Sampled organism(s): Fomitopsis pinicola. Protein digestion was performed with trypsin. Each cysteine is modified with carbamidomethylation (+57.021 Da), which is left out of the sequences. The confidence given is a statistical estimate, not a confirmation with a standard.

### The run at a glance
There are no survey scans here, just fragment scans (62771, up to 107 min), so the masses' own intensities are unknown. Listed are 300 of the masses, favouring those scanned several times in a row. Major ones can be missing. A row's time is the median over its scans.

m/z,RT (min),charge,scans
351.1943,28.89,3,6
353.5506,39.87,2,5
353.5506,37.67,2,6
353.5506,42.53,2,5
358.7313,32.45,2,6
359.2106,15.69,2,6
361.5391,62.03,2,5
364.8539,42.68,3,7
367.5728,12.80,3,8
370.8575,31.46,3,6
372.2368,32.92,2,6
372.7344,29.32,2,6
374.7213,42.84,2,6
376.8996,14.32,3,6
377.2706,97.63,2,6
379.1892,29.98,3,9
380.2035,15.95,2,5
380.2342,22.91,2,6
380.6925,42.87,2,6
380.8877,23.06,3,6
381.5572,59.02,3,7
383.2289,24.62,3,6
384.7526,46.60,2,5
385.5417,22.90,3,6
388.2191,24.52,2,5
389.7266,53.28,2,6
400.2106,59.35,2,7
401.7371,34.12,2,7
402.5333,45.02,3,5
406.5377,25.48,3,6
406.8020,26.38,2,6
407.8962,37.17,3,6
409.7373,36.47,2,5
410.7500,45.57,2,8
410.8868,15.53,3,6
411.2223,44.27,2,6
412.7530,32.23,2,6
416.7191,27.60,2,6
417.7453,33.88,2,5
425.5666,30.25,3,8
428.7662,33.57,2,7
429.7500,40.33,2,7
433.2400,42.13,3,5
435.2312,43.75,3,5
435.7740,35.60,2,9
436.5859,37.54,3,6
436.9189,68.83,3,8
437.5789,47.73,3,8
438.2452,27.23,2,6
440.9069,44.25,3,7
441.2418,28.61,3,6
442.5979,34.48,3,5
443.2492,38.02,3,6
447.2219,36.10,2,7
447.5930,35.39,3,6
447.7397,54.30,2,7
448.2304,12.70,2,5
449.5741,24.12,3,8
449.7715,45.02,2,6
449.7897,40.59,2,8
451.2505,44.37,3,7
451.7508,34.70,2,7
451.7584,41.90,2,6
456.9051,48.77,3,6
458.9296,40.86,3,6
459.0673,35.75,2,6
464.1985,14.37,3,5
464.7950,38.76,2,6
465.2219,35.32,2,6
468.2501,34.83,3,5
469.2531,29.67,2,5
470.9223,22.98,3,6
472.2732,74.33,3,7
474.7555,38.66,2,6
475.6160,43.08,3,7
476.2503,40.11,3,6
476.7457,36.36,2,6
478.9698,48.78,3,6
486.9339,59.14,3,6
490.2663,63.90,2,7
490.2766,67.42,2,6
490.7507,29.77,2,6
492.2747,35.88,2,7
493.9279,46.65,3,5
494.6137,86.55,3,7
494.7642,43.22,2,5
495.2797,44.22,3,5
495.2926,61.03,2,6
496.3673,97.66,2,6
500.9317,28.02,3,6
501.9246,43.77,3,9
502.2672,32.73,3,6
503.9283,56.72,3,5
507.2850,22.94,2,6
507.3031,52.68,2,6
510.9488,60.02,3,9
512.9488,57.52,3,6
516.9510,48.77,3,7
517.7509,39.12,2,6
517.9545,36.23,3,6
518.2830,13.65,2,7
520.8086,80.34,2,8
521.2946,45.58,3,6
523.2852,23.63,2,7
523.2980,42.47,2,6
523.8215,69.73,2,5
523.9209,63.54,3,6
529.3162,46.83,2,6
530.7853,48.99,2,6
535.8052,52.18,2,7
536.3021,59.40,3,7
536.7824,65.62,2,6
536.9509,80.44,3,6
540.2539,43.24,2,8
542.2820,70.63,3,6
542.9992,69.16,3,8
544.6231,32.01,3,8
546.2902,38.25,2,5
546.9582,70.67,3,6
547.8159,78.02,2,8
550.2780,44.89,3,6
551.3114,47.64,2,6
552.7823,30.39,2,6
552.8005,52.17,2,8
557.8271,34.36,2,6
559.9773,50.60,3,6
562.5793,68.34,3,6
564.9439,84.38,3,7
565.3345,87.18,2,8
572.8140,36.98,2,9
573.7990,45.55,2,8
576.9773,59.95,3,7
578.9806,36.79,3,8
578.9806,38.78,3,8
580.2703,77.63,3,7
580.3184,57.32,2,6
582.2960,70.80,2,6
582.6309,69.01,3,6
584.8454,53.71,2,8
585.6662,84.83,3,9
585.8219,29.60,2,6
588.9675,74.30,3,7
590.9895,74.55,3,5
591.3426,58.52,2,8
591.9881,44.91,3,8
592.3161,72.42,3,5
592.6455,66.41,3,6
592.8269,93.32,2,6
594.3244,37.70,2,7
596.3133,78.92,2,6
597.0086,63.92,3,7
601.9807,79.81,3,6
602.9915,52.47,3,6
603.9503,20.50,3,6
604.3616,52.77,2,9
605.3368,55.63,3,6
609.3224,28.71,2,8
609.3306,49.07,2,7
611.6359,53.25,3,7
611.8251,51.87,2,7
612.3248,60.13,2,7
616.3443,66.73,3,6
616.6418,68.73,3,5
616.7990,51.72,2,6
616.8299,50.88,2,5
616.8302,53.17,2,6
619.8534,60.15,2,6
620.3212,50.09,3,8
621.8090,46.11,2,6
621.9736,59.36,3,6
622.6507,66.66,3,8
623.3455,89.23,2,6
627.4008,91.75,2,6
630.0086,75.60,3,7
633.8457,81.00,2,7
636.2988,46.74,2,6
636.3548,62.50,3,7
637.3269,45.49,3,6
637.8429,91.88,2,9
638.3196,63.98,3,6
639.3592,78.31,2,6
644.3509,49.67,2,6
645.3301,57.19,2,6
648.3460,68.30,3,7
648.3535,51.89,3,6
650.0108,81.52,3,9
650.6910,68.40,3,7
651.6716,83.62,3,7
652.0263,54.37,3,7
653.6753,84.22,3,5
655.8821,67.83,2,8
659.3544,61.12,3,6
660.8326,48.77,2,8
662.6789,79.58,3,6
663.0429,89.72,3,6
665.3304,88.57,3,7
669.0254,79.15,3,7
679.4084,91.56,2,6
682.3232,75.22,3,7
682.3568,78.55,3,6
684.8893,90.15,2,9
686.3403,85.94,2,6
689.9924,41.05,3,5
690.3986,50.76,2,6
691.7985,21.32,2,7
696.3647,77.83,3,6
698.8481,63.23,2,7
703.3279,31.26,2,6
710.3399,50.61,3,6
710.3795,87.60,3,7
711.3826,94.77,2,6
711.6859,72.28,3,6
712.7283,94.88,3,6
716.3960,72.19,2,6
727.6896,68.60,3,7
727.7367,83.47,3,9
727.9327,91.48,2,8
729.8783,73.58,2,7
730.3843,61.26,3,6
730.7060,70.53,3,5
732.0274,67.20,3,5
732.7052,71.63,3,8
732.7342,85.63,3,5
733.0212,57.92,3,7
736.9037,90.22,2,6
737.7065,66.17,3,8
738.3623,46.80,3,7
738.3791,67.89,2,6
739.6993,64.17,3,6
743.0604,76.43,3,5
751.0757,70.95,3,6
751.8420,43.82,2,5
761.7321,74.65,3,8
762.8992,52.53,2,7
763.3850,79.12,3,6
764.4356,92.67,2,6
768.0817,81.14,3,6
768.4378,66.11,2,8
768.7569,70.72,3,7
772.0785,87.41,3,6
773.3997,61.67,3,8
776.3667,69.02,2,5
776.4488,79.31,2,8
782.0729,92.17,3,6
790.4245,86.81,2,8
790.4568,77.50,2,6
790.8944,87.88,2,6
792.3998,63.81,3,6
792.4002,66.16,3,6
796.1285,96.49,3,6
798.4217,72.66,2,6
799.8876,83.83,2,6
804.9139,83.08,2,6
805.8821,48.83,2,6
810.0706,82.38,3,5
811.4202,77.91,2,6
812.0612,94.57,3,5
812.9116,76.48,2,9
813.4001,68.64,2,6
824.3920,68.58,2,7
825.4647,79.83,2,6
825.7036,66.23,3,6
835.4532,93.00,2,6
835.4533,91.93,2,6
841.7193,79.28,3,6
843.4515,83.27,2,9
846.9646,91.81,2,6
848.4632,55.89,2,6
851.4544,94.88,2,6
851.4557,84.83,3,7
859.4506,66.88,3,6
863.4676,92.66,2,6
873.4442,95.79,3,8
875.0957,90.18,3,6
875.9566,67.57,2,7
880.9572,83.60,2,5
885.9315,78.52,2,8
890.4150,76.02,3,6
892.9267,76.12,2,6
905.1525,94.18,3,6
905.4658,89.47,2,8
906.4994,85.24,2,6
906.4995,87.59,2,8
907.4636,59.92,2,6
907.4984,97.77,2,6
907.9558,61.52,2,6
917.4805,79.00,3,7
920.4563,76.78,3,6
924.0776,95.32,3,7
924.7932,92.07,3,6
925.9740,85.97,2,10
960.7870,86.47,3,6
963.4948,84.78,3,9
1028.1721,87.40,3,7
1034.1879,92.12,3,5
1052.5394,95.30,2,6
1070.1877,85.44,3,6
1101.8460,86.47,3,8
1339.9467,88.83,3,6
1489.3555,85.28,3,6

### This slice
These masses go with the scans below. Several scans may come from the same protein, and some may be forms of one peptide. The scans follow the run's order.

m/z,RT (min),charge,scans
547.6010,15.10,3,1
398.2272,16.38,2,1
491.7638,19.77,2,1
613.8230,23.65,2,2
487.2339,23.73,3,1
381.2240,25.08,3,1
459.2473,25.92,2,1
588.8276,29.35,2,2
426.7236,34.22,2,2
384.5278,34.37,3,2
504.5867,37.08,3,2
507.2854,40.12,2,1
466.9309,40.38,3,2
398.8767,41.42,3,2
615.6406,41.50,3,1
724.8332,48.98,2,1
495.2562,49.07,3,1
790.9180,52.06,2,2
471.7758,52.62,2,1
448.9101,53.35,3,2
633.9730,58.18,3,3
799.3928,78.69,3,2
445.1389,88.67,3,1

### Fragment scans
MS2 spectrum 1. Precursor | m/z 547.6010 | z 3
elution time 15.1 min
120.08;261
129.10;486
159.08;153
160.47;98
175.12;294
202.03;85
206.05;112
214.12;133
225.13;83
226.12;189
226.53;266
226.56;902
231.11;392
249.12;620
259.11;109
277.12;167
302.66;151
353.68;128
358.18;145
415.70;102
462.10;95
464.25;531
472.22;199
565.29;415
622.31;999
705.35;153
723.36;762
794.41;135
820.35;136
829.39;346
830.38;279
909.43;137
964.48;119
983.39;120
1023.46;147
Rank 1: EFVNKNDATGTSTTR
Est. probability: 99%
Ion assignments: immonium F (120.08), internal TG (159.08), y1 (175.12), internal VN (214.12), a2 (249.12), b2-H2O (259.11), b2 (277.12), y6-H2O^2+ (302.66), b3-H2O (358.18), y4 (464.25), b4-H2O (472.22), y5 (565.29), y6 (622.31), y7-H2O (705.35), y7 (723.36), y8 (794.41), b7-H2O (829.39), b7-NH3 (830.38), y9 (909.43), y10 (1023.46)

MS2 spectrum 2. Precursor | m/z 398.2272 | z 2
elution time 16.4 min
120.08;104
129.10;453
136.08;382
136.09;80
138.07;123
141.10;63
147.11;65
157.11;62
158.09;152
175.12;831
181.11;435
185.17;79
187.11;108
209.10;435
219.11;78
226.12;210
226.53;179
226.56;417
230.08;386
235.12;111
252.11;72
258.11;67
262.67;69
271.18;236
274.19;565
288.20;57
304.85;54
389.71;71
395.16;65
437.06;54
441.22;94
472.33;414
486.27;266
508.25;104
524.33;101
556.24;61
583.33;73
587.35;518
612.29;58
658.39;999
Rank 1: HADALLR
Est. probability: 98%
Ion assignments: y1-H2O (157.11), y1-NH3 (158.09), y1 (175.12), a2 (181.11), b2 (209.10), internal ADA (258.11), y2 (288.20), precursor-NH3^2+ (389.71), b4 (395.16), y4 (472.33), b5 (508.25), y5 (587.35), y6 (658.39)

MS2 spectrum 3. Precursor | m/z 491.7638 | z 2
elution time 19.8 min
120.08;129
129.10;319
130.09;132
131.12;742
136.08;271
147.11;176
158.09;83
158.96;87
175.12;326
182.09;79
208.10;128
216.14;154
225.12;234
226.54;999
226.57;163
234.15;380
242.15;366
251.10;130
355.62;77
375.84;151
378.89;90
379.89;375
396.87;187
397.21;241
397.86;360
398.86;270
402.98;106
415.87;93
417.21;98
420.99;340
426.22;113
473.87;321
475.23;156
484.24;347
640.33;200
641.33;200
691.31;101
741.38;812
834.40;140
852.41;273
Rank 1: LQTGVSYSK
Est. probability: 99%
Ion assignments: y1-H2O (129.10), y1-NH3 (130.09), immonium Y (136.08), y1 (147.11), y2-H2O (216.14), b2-NH3 (225.12), y2 (234.15), b2 (242.15), y3 (397.21), y8-H2O^2+ (426.22), y4 (484.24), y6 (640.33), y7 (741.38), y8-NH3 (852.41)

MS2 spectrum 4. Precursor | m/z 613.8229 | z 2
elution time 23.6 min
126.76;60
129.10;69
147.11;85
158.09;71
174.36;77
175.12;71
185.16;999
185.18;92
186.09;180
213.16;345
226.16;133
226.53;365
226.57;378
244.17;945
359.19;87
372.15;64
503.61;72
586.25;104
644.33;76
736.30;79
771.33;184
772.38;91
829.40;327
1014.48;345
Rank 1: LVGQGGADAVDPK
Est. probability: 99%
Ion assignments: y1-H2O (129.10), y1 (147.11), internal GQ-CO (158.09), a2 (185.16), internal GQ (186.09), b2 (213.16), y2-H2O (226.16), y2 (244.17), y3 (359.19), y6 (644.33), y8 (772.38), y9 (829.40), y11 (1014.48)

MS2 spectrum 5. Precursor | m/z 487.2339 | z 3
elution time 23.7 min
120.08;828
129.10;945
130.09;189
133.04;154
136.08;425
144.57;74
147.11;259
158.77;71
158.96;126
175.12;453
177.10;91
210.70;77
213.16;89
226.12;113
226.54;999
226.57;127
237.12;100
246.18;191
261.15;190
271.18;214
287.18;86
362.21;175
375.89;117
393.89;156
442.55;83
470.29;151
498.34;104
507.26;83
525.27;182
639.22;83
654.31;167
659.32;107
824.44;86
Rank 1: LKEACGFEYTNK
Est. probability: 98%
Ion assignments: immonium F (120.08), y1-H2O (129.10), y1-NH3 (130.09), immonium C(cam) (133.04), immonium Y (136.08), y1 (147.11), y2 (261.15), y3 (362.21), y4-H2O (507.26), y4 (525.27), y5 (654.31), b6 (659.32)

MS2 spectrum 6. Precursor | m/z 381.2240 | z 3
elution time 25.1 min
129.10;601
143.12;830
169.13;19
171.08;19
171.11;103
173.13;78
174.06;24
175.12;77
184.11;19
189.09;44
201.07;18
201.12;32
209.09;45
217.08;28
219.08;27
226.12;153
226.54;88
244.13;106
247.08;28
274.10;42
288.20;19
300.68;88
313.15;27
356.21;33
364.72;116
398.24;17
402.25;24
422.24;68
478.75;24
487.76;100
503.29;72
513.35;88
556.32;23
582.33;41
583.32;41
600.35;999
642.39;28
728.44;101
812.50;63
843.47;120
Rank 1: ISEGLEPLRK
Est. probability: 90%
Ion assignments: y1-H2O (129.10), a2 (173.13), b2 (201.12), y7-NH3^2+ (398.24), y4 (513.35), y5 (642.39), y7 (812.50)
Probable co-eluting peptide: GLMDKPTNIR, charge 3, m/z 382.21; its peaks: b2 (171.11), y1 (175.12), y2 (288.20), y3 (402.25), y4 (503.29), y5 (600.35), y6 (728.44), y7 (843.47)

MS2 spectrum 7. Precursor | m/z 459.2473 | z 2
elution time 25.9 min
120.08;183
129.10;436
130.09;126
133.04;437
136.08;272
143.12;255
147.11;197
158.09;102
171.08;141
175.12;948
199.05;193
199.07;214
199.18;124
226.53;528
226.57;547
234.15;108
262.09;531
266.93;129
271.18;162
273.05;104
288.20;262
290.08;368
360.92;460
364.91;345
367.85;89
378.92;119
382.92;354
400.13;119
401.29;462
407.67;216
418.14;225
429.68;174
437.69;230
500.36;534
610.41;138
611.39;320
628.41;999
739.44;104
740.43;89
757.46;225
Rank 1: CEQVLIR
Est. probability: 99%
Ion assignments: a1 (133.04), y1-NH3 (158.09), y1 (175.12), a2 (262.09), y2-NH3 (271.18), y2 (288.20), b2 (290.08), b3-H2O (400.13), y3 (401.29), b3 (418.14), y4 (500.36), y5-NH3 (611.39), y5 (628.41), y6-H2O (739.44), y6-NH3 (740.43), y6 (757.46)

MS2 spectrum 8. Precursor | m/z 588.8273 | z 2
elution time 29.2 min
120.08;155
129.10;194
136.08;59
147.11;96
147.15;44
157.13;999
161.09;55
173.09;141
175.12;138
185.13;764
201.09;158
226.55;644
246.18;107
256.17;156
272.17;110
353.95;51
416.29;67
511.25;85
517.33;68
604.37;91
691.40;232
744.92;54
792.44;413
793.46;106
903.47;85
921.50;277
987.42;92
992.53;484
Rank 1: ALAETSSTGLVK
Est. probability: 99%
Ion assignments: y1-H2O (129.10), y1 (147.11), a2 (157.13), internal AE-CO (173.09), b2 (185.13), internal AE (201.09), y2 (246.18), b3 (256.17), y4 (416.29), y6 (604.37), y7 (691.40), y8 (792.44), y9-H2O (903.47), y9 (921.50), y10 (992.53)

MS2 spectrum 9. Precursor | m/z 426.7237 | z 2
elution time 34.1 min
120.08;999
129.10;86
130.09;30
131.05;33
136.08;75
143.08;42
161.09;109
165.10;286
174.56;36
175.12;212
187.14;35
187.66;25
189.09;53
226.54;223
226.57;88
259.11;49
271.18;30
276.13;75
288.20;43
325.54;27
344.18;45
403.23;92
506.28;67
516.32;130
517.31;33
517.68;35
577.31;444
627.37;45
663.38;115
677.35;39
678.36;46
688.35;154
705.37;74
Rank 1: FQASMLR
Est. probability: 99%
Ion assignments: immonium F (120.08), y1 (175.12), b2-NH3 (259.11), y2-NH3 (271.18), b2 (276.13), y2 (288.20), y6-H2O^2+ (344.18), y4 (506.28), y5 (577.31), y6-NH3 (688.35), y6 (705.37)

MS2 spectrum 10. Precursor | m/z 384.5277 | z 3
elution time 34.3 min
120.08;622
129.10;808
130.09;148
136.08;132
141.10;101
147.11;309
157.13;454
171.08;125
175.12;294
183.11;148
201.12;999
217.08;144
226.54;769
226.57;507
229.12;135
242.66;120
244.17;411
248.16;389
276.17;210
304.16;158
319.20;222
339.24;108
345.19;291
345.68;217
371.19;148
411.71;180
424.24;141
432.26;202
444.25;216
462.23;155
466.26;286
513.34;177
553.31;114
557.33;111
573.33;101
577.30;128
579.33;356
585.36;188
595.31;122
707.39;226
Rank 1: DLTDQFKER
Est. probability: 99%
Ion assignments: immonium F (120.08), y1 (175.12), a2 (201.12), b2 (229.12), y2 (304.16), y5-H2O^2+ (345.19), y5-NH3^2+ (345.68), y6^2+ (411.71), y3 (432.26), y7^2+ (462.23), y4 (579.33), y5 (707.39)
Probable co-eluting peptide: TKDVLEFATK, charge 3, m/z 384.55; its peaks: y1 (147.11), y2 (248.16), y3 (319.20), b4 (444.25), y4 (466.26), b5 (557.33), y5 (595.31)

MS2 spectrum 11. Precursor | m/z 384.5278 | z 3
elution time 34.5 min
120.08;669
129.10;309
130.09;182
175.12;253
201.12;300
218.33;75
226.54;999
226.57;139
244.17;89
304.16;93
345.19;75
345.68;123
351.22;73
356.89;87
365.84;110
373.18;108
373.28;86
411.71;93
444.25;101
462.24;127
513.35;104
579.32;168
The same precursor as scan 10 and at about the same time. The peaks in common include scan 10's y1, y2, y4, y6^2+ and y7^2+.
Rank 1: DLTDQFKER
Est. probability: 99%
Ion assignments: immonium F (120.08), y1 (175.12), a2 (201.12), y2 (304.16), y5-H2O^2+ (345.19), y5-NH3^2+ (345.68), y6^2+ (411.71), y7^2+ (462.24), y4 (579.32)

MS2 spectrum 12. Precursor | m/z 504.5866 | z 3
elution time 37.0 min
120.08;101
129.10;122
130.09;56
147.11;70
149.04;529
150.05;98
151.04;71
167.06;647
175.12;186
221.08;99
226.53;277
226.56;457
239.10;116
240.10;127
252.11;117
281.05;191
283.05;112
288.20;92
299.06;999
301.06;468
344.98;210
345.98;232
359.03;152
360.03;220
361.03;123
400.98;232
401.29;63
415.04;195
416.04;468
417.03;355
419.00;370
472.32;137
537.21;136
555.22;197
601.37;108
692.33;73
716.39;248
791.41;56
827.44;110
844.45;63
Rank 1: NHSDTLQDEALLR
Est. probability: 99%
Ion assignments: y1 (175.12), b2 (252.11), y2 (288.20), y3 (401.29), y4 (472.32), b5-H2O (537.21), b5 (555.22), y5 (601.37), y6 (716.39), y7 (844.45)

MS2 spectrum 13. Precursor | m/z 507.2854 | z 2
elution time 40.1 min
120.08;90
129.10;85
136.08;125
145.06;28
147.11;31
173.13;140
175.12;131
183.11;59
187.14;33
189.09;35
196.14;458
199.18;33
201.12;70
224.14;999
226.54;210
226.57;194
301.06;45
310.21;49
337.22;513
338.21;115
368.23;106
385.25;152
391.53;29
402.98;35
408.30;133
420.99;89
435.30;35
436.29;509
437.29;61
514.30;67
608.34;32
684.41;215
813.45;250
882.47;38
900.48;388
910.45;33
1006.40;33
Relative to scan 6, the neutral mass is about 128.09 Da lighter. Recurring here: that scan's b2. Shifted by that mass: that scan's y4 to 385.25 (y3 here), y5 to 514.30 (y4 here), y7 to 684.41 (y6 here).
Rank 1: ISEGLEPLR
Est. probability: 99%
Ion assignments: a2 (173.13), y1 (175.12), b2-H2O (183.11), b2 (201.12), y3-NH3 (368.23), y3 (385.25), y4 (514.30), y6 (684.41), y7 (813.45), y8-H2O (882.47), y8 (900.48)

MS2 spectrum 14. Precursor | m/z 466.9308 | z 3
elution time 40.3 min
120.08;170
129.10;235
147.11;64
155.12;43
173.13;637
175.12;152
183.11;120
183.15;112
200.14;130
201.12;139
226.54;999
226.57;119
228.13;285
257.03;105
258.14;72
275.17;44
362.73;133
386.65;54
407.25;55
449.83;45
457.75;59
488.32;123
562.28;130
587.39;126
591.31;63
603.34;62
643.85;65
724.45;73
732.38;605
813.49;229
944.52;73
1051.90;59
Rank 1: INLNMPIKAEQK
Est. probability: 99%
Ion assignments: y1-H2O (129.10), y1 (147.11), a2 (200.14), b2 (228.13), y2-NH3 (258.14), y2 (275.17), y7^2+ (407.25), y5 (603.34), y7 (813.49), y8 (944.52)

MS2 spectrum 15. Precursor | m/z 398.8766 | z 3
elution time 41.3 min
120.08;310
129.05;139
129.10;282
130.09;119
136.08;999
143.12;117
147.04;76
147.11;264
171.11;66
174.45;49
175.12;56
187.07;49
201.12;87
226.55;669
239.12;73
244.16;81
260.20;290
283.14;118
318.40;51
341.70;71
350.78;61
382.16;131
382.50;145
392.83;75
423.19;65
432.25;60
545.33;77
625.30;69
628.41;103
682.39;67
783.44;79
Rank 1: YFTTHLGDLK
Est. probability: 99%
Ion assignments: immonium F (120.08), y1-H2O (129.10), y1-NH3 (130.09), immonium Y (136.08), internal LG-CO (143.12), y1 (147.11), internal LG (171.11), internal TH (239.12), y2 (260.20), a2 (283.14), y6^2+ (341.70), y4 (432.25), y5 (545.33), y6 (682.39), y7 (783.44)

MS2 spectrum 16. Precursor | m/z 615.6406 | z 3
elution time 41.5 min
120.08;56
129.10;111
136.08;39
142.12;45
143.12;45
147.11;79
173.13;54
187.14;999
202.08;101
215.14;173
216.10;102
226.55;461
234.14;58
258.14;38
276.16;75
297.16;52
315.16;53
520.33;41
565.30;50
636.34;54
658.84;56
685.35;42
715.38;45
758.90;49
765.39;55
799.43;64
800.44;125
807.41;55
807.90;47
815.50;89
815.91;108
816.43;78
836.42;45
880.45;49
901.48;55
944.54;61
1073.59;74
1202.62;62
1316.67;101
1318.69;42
Rank 1: LIHGVSASDEAEASMISK
Est. probability: 90%
Ion assignments: y1-H2O (129.10), y1 (147.11), y2 (234.14), b5 (520.33), y5 (565.30), y6 (636.34), y7 (765.39), y8 (836.42), b9 (880.45)

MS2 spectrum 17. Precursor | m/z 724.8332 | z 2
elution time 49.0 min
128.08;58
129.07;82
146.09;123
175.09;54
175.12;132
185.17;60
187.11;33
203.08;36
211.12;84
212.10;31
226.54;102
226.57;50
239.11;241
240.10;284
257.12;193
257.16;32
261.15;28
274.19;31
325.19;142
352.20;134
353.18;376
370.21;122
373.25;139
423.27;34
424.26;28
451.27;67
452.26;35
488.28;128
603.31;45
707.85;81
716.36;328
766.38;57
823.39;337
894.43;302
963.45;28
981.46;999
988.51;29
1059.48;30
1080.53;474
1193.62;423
Rank 1: MAEEEDLEGALNK
Est. probability: 90%
Ion assignments: a2 (175.09), b2 (203.08), y2 (261.15), y9 (988.51)
Probable co-eluting peptide: QQLVSAGYDDVVR, charge 2, m/z 725.37; its peaks: y1 (175.12), b2 (257.12), y2 (274.19), b3 (370.21), y3 (373.25), y4 (488.28), y5 (603.31), y7 (823.39), y8 (894.43), y9 (981.46), y10 (1080.53), y11 (1193.62)

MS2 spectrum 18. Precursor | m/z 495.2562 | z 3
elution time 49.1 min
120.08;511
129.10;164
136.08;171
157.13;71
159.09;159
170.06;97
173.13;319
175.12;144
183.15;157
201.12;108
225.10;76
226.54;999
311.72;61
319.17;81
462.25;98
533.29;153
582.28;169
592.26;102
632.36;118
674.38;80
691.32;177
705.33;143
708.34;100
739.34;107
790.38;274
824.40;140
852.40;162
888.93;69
Rank 1: SFRGEAGFVASLDK
Est. probability: 90%
Ion assignments: immonium F (120.08), y1-H2O (129.10), y4 (462.25), y5 (533.29), y6 (632.36), b7 (705.33), b8 (852.40)

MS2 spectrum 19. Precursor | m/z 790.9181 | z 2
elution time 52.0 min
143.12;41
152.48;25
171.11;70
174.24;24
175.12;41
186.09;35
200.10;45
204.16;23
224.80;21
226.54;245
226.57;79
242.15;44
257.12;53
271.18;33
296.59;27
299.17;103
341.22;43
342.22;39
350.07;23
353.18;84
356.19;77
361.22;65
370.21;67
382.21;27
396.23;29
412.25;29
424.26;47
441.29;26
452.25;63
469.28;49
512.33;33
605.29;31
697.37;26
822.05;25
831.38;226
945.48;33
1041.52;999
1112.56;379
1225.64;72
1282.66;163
Rank 1: VAQGLAPLPEEDVSR
Est. probability: 99%
Ion assignments: a2 (143.12), b2 (171.11), y1 (175.12), internal QG (186.09), internal AQ (200.10), internal GLA (242.15), internal AQG (257.12), a3 (271.18), b3 (299.17), b4 (356.19), y3 (361.22), internal AQGL (370.21), b5-NH3 (452.25), b5 (469.28), y5 (605.29), y7 (831.38), y9 (1041.52), y10 (1112.56), y11 (1225.64), y12 (1282.66)

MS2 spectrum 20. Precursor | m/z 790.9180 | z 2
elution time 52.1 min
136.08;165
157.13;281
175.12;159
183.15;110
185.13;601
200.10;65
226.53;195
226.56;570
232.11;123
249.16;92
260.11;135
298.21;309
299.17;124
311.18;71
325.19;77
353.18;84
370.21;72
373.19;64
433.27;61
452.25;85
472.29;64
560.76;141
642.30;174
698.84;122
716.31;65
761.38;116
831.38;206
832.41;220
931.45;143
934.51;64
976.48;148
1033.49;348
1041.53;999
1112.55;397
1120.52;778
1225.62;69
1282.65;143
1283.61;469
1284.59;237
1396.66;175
Same precursor as scan 19 and at about the same time. Shared peaks include that scan's b3, y1, y7, y9, y10, y11 and y12.
Rank 1: VAQGLAPLPEEDVSR
Est. probability: 90%
Ion assignments: y1 (175.12), b3 (299.17), b5-NH3 (452.25), y7 (831.38), y9 (1041.53), y10 (1112.55), y11 (1225.62), y12 (1282.65)

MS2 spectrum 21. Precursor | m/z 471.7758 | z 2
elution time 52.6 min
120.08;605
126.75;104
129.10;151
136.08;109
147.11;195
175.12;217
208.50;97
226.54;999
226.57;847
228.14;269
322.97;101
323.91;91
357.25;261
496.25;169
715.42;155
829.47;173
Relative to scan 14, the neutral mass is about 456.23 Da lighter. Shared peaks include scan 14's b2 and y1. Moved by the same mass: scan 14's y7 to 357.25 (y3 here).
Rank 1: INLNMPIK
Est. probability: 85%
Ion assignments: y1-H2O (129.10), y1 (147.11), b2 (228.14), y3 (357.25), y6 (715.42), y7 (829.47)

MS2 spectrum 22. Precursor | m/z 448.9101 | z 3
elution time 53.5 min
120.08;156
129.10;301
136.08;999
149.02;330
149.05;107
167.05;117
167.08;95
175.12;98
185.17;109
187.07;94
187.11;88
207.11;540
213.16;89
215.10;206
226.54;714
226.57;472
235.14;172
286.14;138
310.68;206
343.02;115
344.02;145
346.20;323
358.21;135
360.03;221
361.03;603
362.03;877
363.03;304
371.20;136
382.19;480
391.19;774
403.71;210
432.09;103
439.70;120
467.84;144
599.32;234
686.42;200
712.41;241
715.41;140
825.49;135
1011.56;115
Rank 1: AYVDALLEVHSK
Est. probability: 90%
Ion assignments: y1-H2O (129.10), immonium Y (136.08), a2 (207.11), y3 (371.20), y5 (599.32), y6 (712.41), y7 (825.49), y9 (1011.56)

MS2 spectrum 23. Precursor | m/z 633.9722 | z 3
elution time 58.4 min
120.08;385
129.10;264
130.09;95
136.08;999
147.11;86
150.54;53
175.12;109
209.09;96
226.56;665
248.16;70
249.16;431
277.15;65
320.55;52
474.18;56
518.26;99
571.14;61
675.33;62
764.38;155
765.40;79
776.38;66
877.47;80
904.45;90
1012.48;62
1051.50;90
Rank 1: YIDDKDVFQTYYTTK
Est. probability: 99%
Ion assignments: immonium F (120.08), y1-H2O (129.10), y1-NH3 (130.09), immonium Y (136.08), y1 (147.11), y2 (248.16), a2 (249.16), b2 (277.15), y5 (675.33), y6 (776.38), y7 (904.45), y8 (1051.50)

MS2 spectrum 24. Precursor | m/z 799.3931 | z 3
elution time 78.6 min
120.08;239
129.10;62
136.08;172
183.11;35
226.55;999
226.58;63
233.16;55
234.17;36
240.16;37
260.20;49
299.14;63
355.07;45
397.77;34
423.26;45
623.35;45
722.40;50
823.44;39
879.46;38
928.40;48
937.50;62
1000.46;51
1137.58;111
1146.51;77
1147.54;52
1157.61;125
Rank 1: YYKQESEAFLAENTVAEYLK
Est. probability: 90%
Ion assignments: immonium F (120.08), y1-H2O (129.10), immonium Y (136.08), y2 (260.20), a2 (299.14), y3 (423.26), y5 (623.35), y6 (722.40), b7 (928.40), y8 (937.50), y10 (1137.58), b9 (1146.51)

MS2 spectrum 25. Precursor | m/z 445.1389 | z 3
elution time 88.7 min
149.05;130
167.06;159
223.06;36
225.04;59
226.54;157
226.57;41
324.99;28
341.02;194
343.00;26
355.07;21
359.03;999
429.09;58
Rank 1: unidentified

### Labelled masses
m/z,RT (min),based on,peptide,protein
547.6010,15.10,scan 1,EFVNKNDATGTSTTR,Cullin-1 (S8E0W2)
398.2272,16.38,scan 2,HADALLR,Cullin-1 (S8E0W2)
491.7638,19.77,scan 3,LQTGVSYSK,Cullin-1 (S8E0W2)
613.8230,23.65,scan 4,LVGQGGADAVDPK,Cullin-1 (S8E0W2)
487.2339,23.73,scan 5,LKEACGFEYTNK,Cullin-1 (S8E0W2)
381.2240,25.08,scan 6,ISEGLEPLRK,Cullin-1 (S8E0W2)
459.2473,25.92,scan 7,CEQVLIR,Cullin-1 (S8E0W2)
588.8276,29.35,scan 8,ALAETSSTGLVK,Eukaryotic translation initiation factor 3 subunit H (S8EKR7)
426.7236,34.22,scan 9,FQASMLR,Eukaryotic translation initiation factor 3 subunit H (S8EKR7)
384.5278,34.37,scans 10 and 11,DLTDQFKER,Cullin-1 (S8E0W2)
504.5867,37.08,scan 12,NHSDTLQDEALLR,Cullin-1 (S8E0W2)
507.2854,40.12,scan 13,ISEGLEPLR,Cullin-1 (S8E0W2)
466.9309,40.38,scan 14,INLNMPIKAEQK,Cullin-1 (S8E0W2)
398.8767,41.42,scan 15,YFTTHLGDLK,Cullin-1 (S8E0W2)
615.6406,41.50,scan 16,LIHGVSASDEAEASMISK,Cullin-1 (S8E0W2)
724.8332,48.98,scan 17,MAEEEDLEGALNK,Cullin-1 (S8E0W2)
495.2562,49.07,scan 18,SFRGEAGFVASLDK,Cullin-1 (S8E0W2)
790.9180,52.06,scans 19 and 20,VAQGLAPLPEEDVSR,Eukaryotic translation initiation factor 3 subunit H (S8EKR7)
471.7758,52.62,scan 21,INLNMPIK,Cullin-1 (S8E0W2)
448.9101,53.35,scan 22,AYVDALLEVHSK,Cullin-1 (S8E0W2)
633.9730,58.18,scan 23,YIDDKDVFQTYYTTK,Cullin-1 (S8E0W2)
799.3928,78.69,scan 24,YYKQESEAFLAENTVAEYLK,Cullin-1 (S8E0W2)
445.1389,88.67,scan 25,not assigned,-

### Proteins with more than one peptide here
- Scans 1, 2, 3, 4, 5, 6, 7, 10, 11, 12, 13, 14, 15, 16, 17, 18, 21, 22, 23 and 24: 19 peptides of Cullin-1 (FOMPIDRAFT_1024606, S8E0W2, Fomitopsis schrenkii). These scans cover residues 34-42, 85-107, 234-253, 282-288, 320-329, 346-370, 378-391, 395-409, 417-423, 428-440, 447-461, 466-495, 508-516 and 664-675 of its 758 residues.
- Scans 8, 9, 19 and 20: 3 peptides of Eukaryotic translation initiation factor 3 subunit H (FOMPIDRAFT_1114837, S8EKR7, Fomitopsis schrenkii). These scans cover residues 106-112, 312-326 and 352-363 of its 373 residues.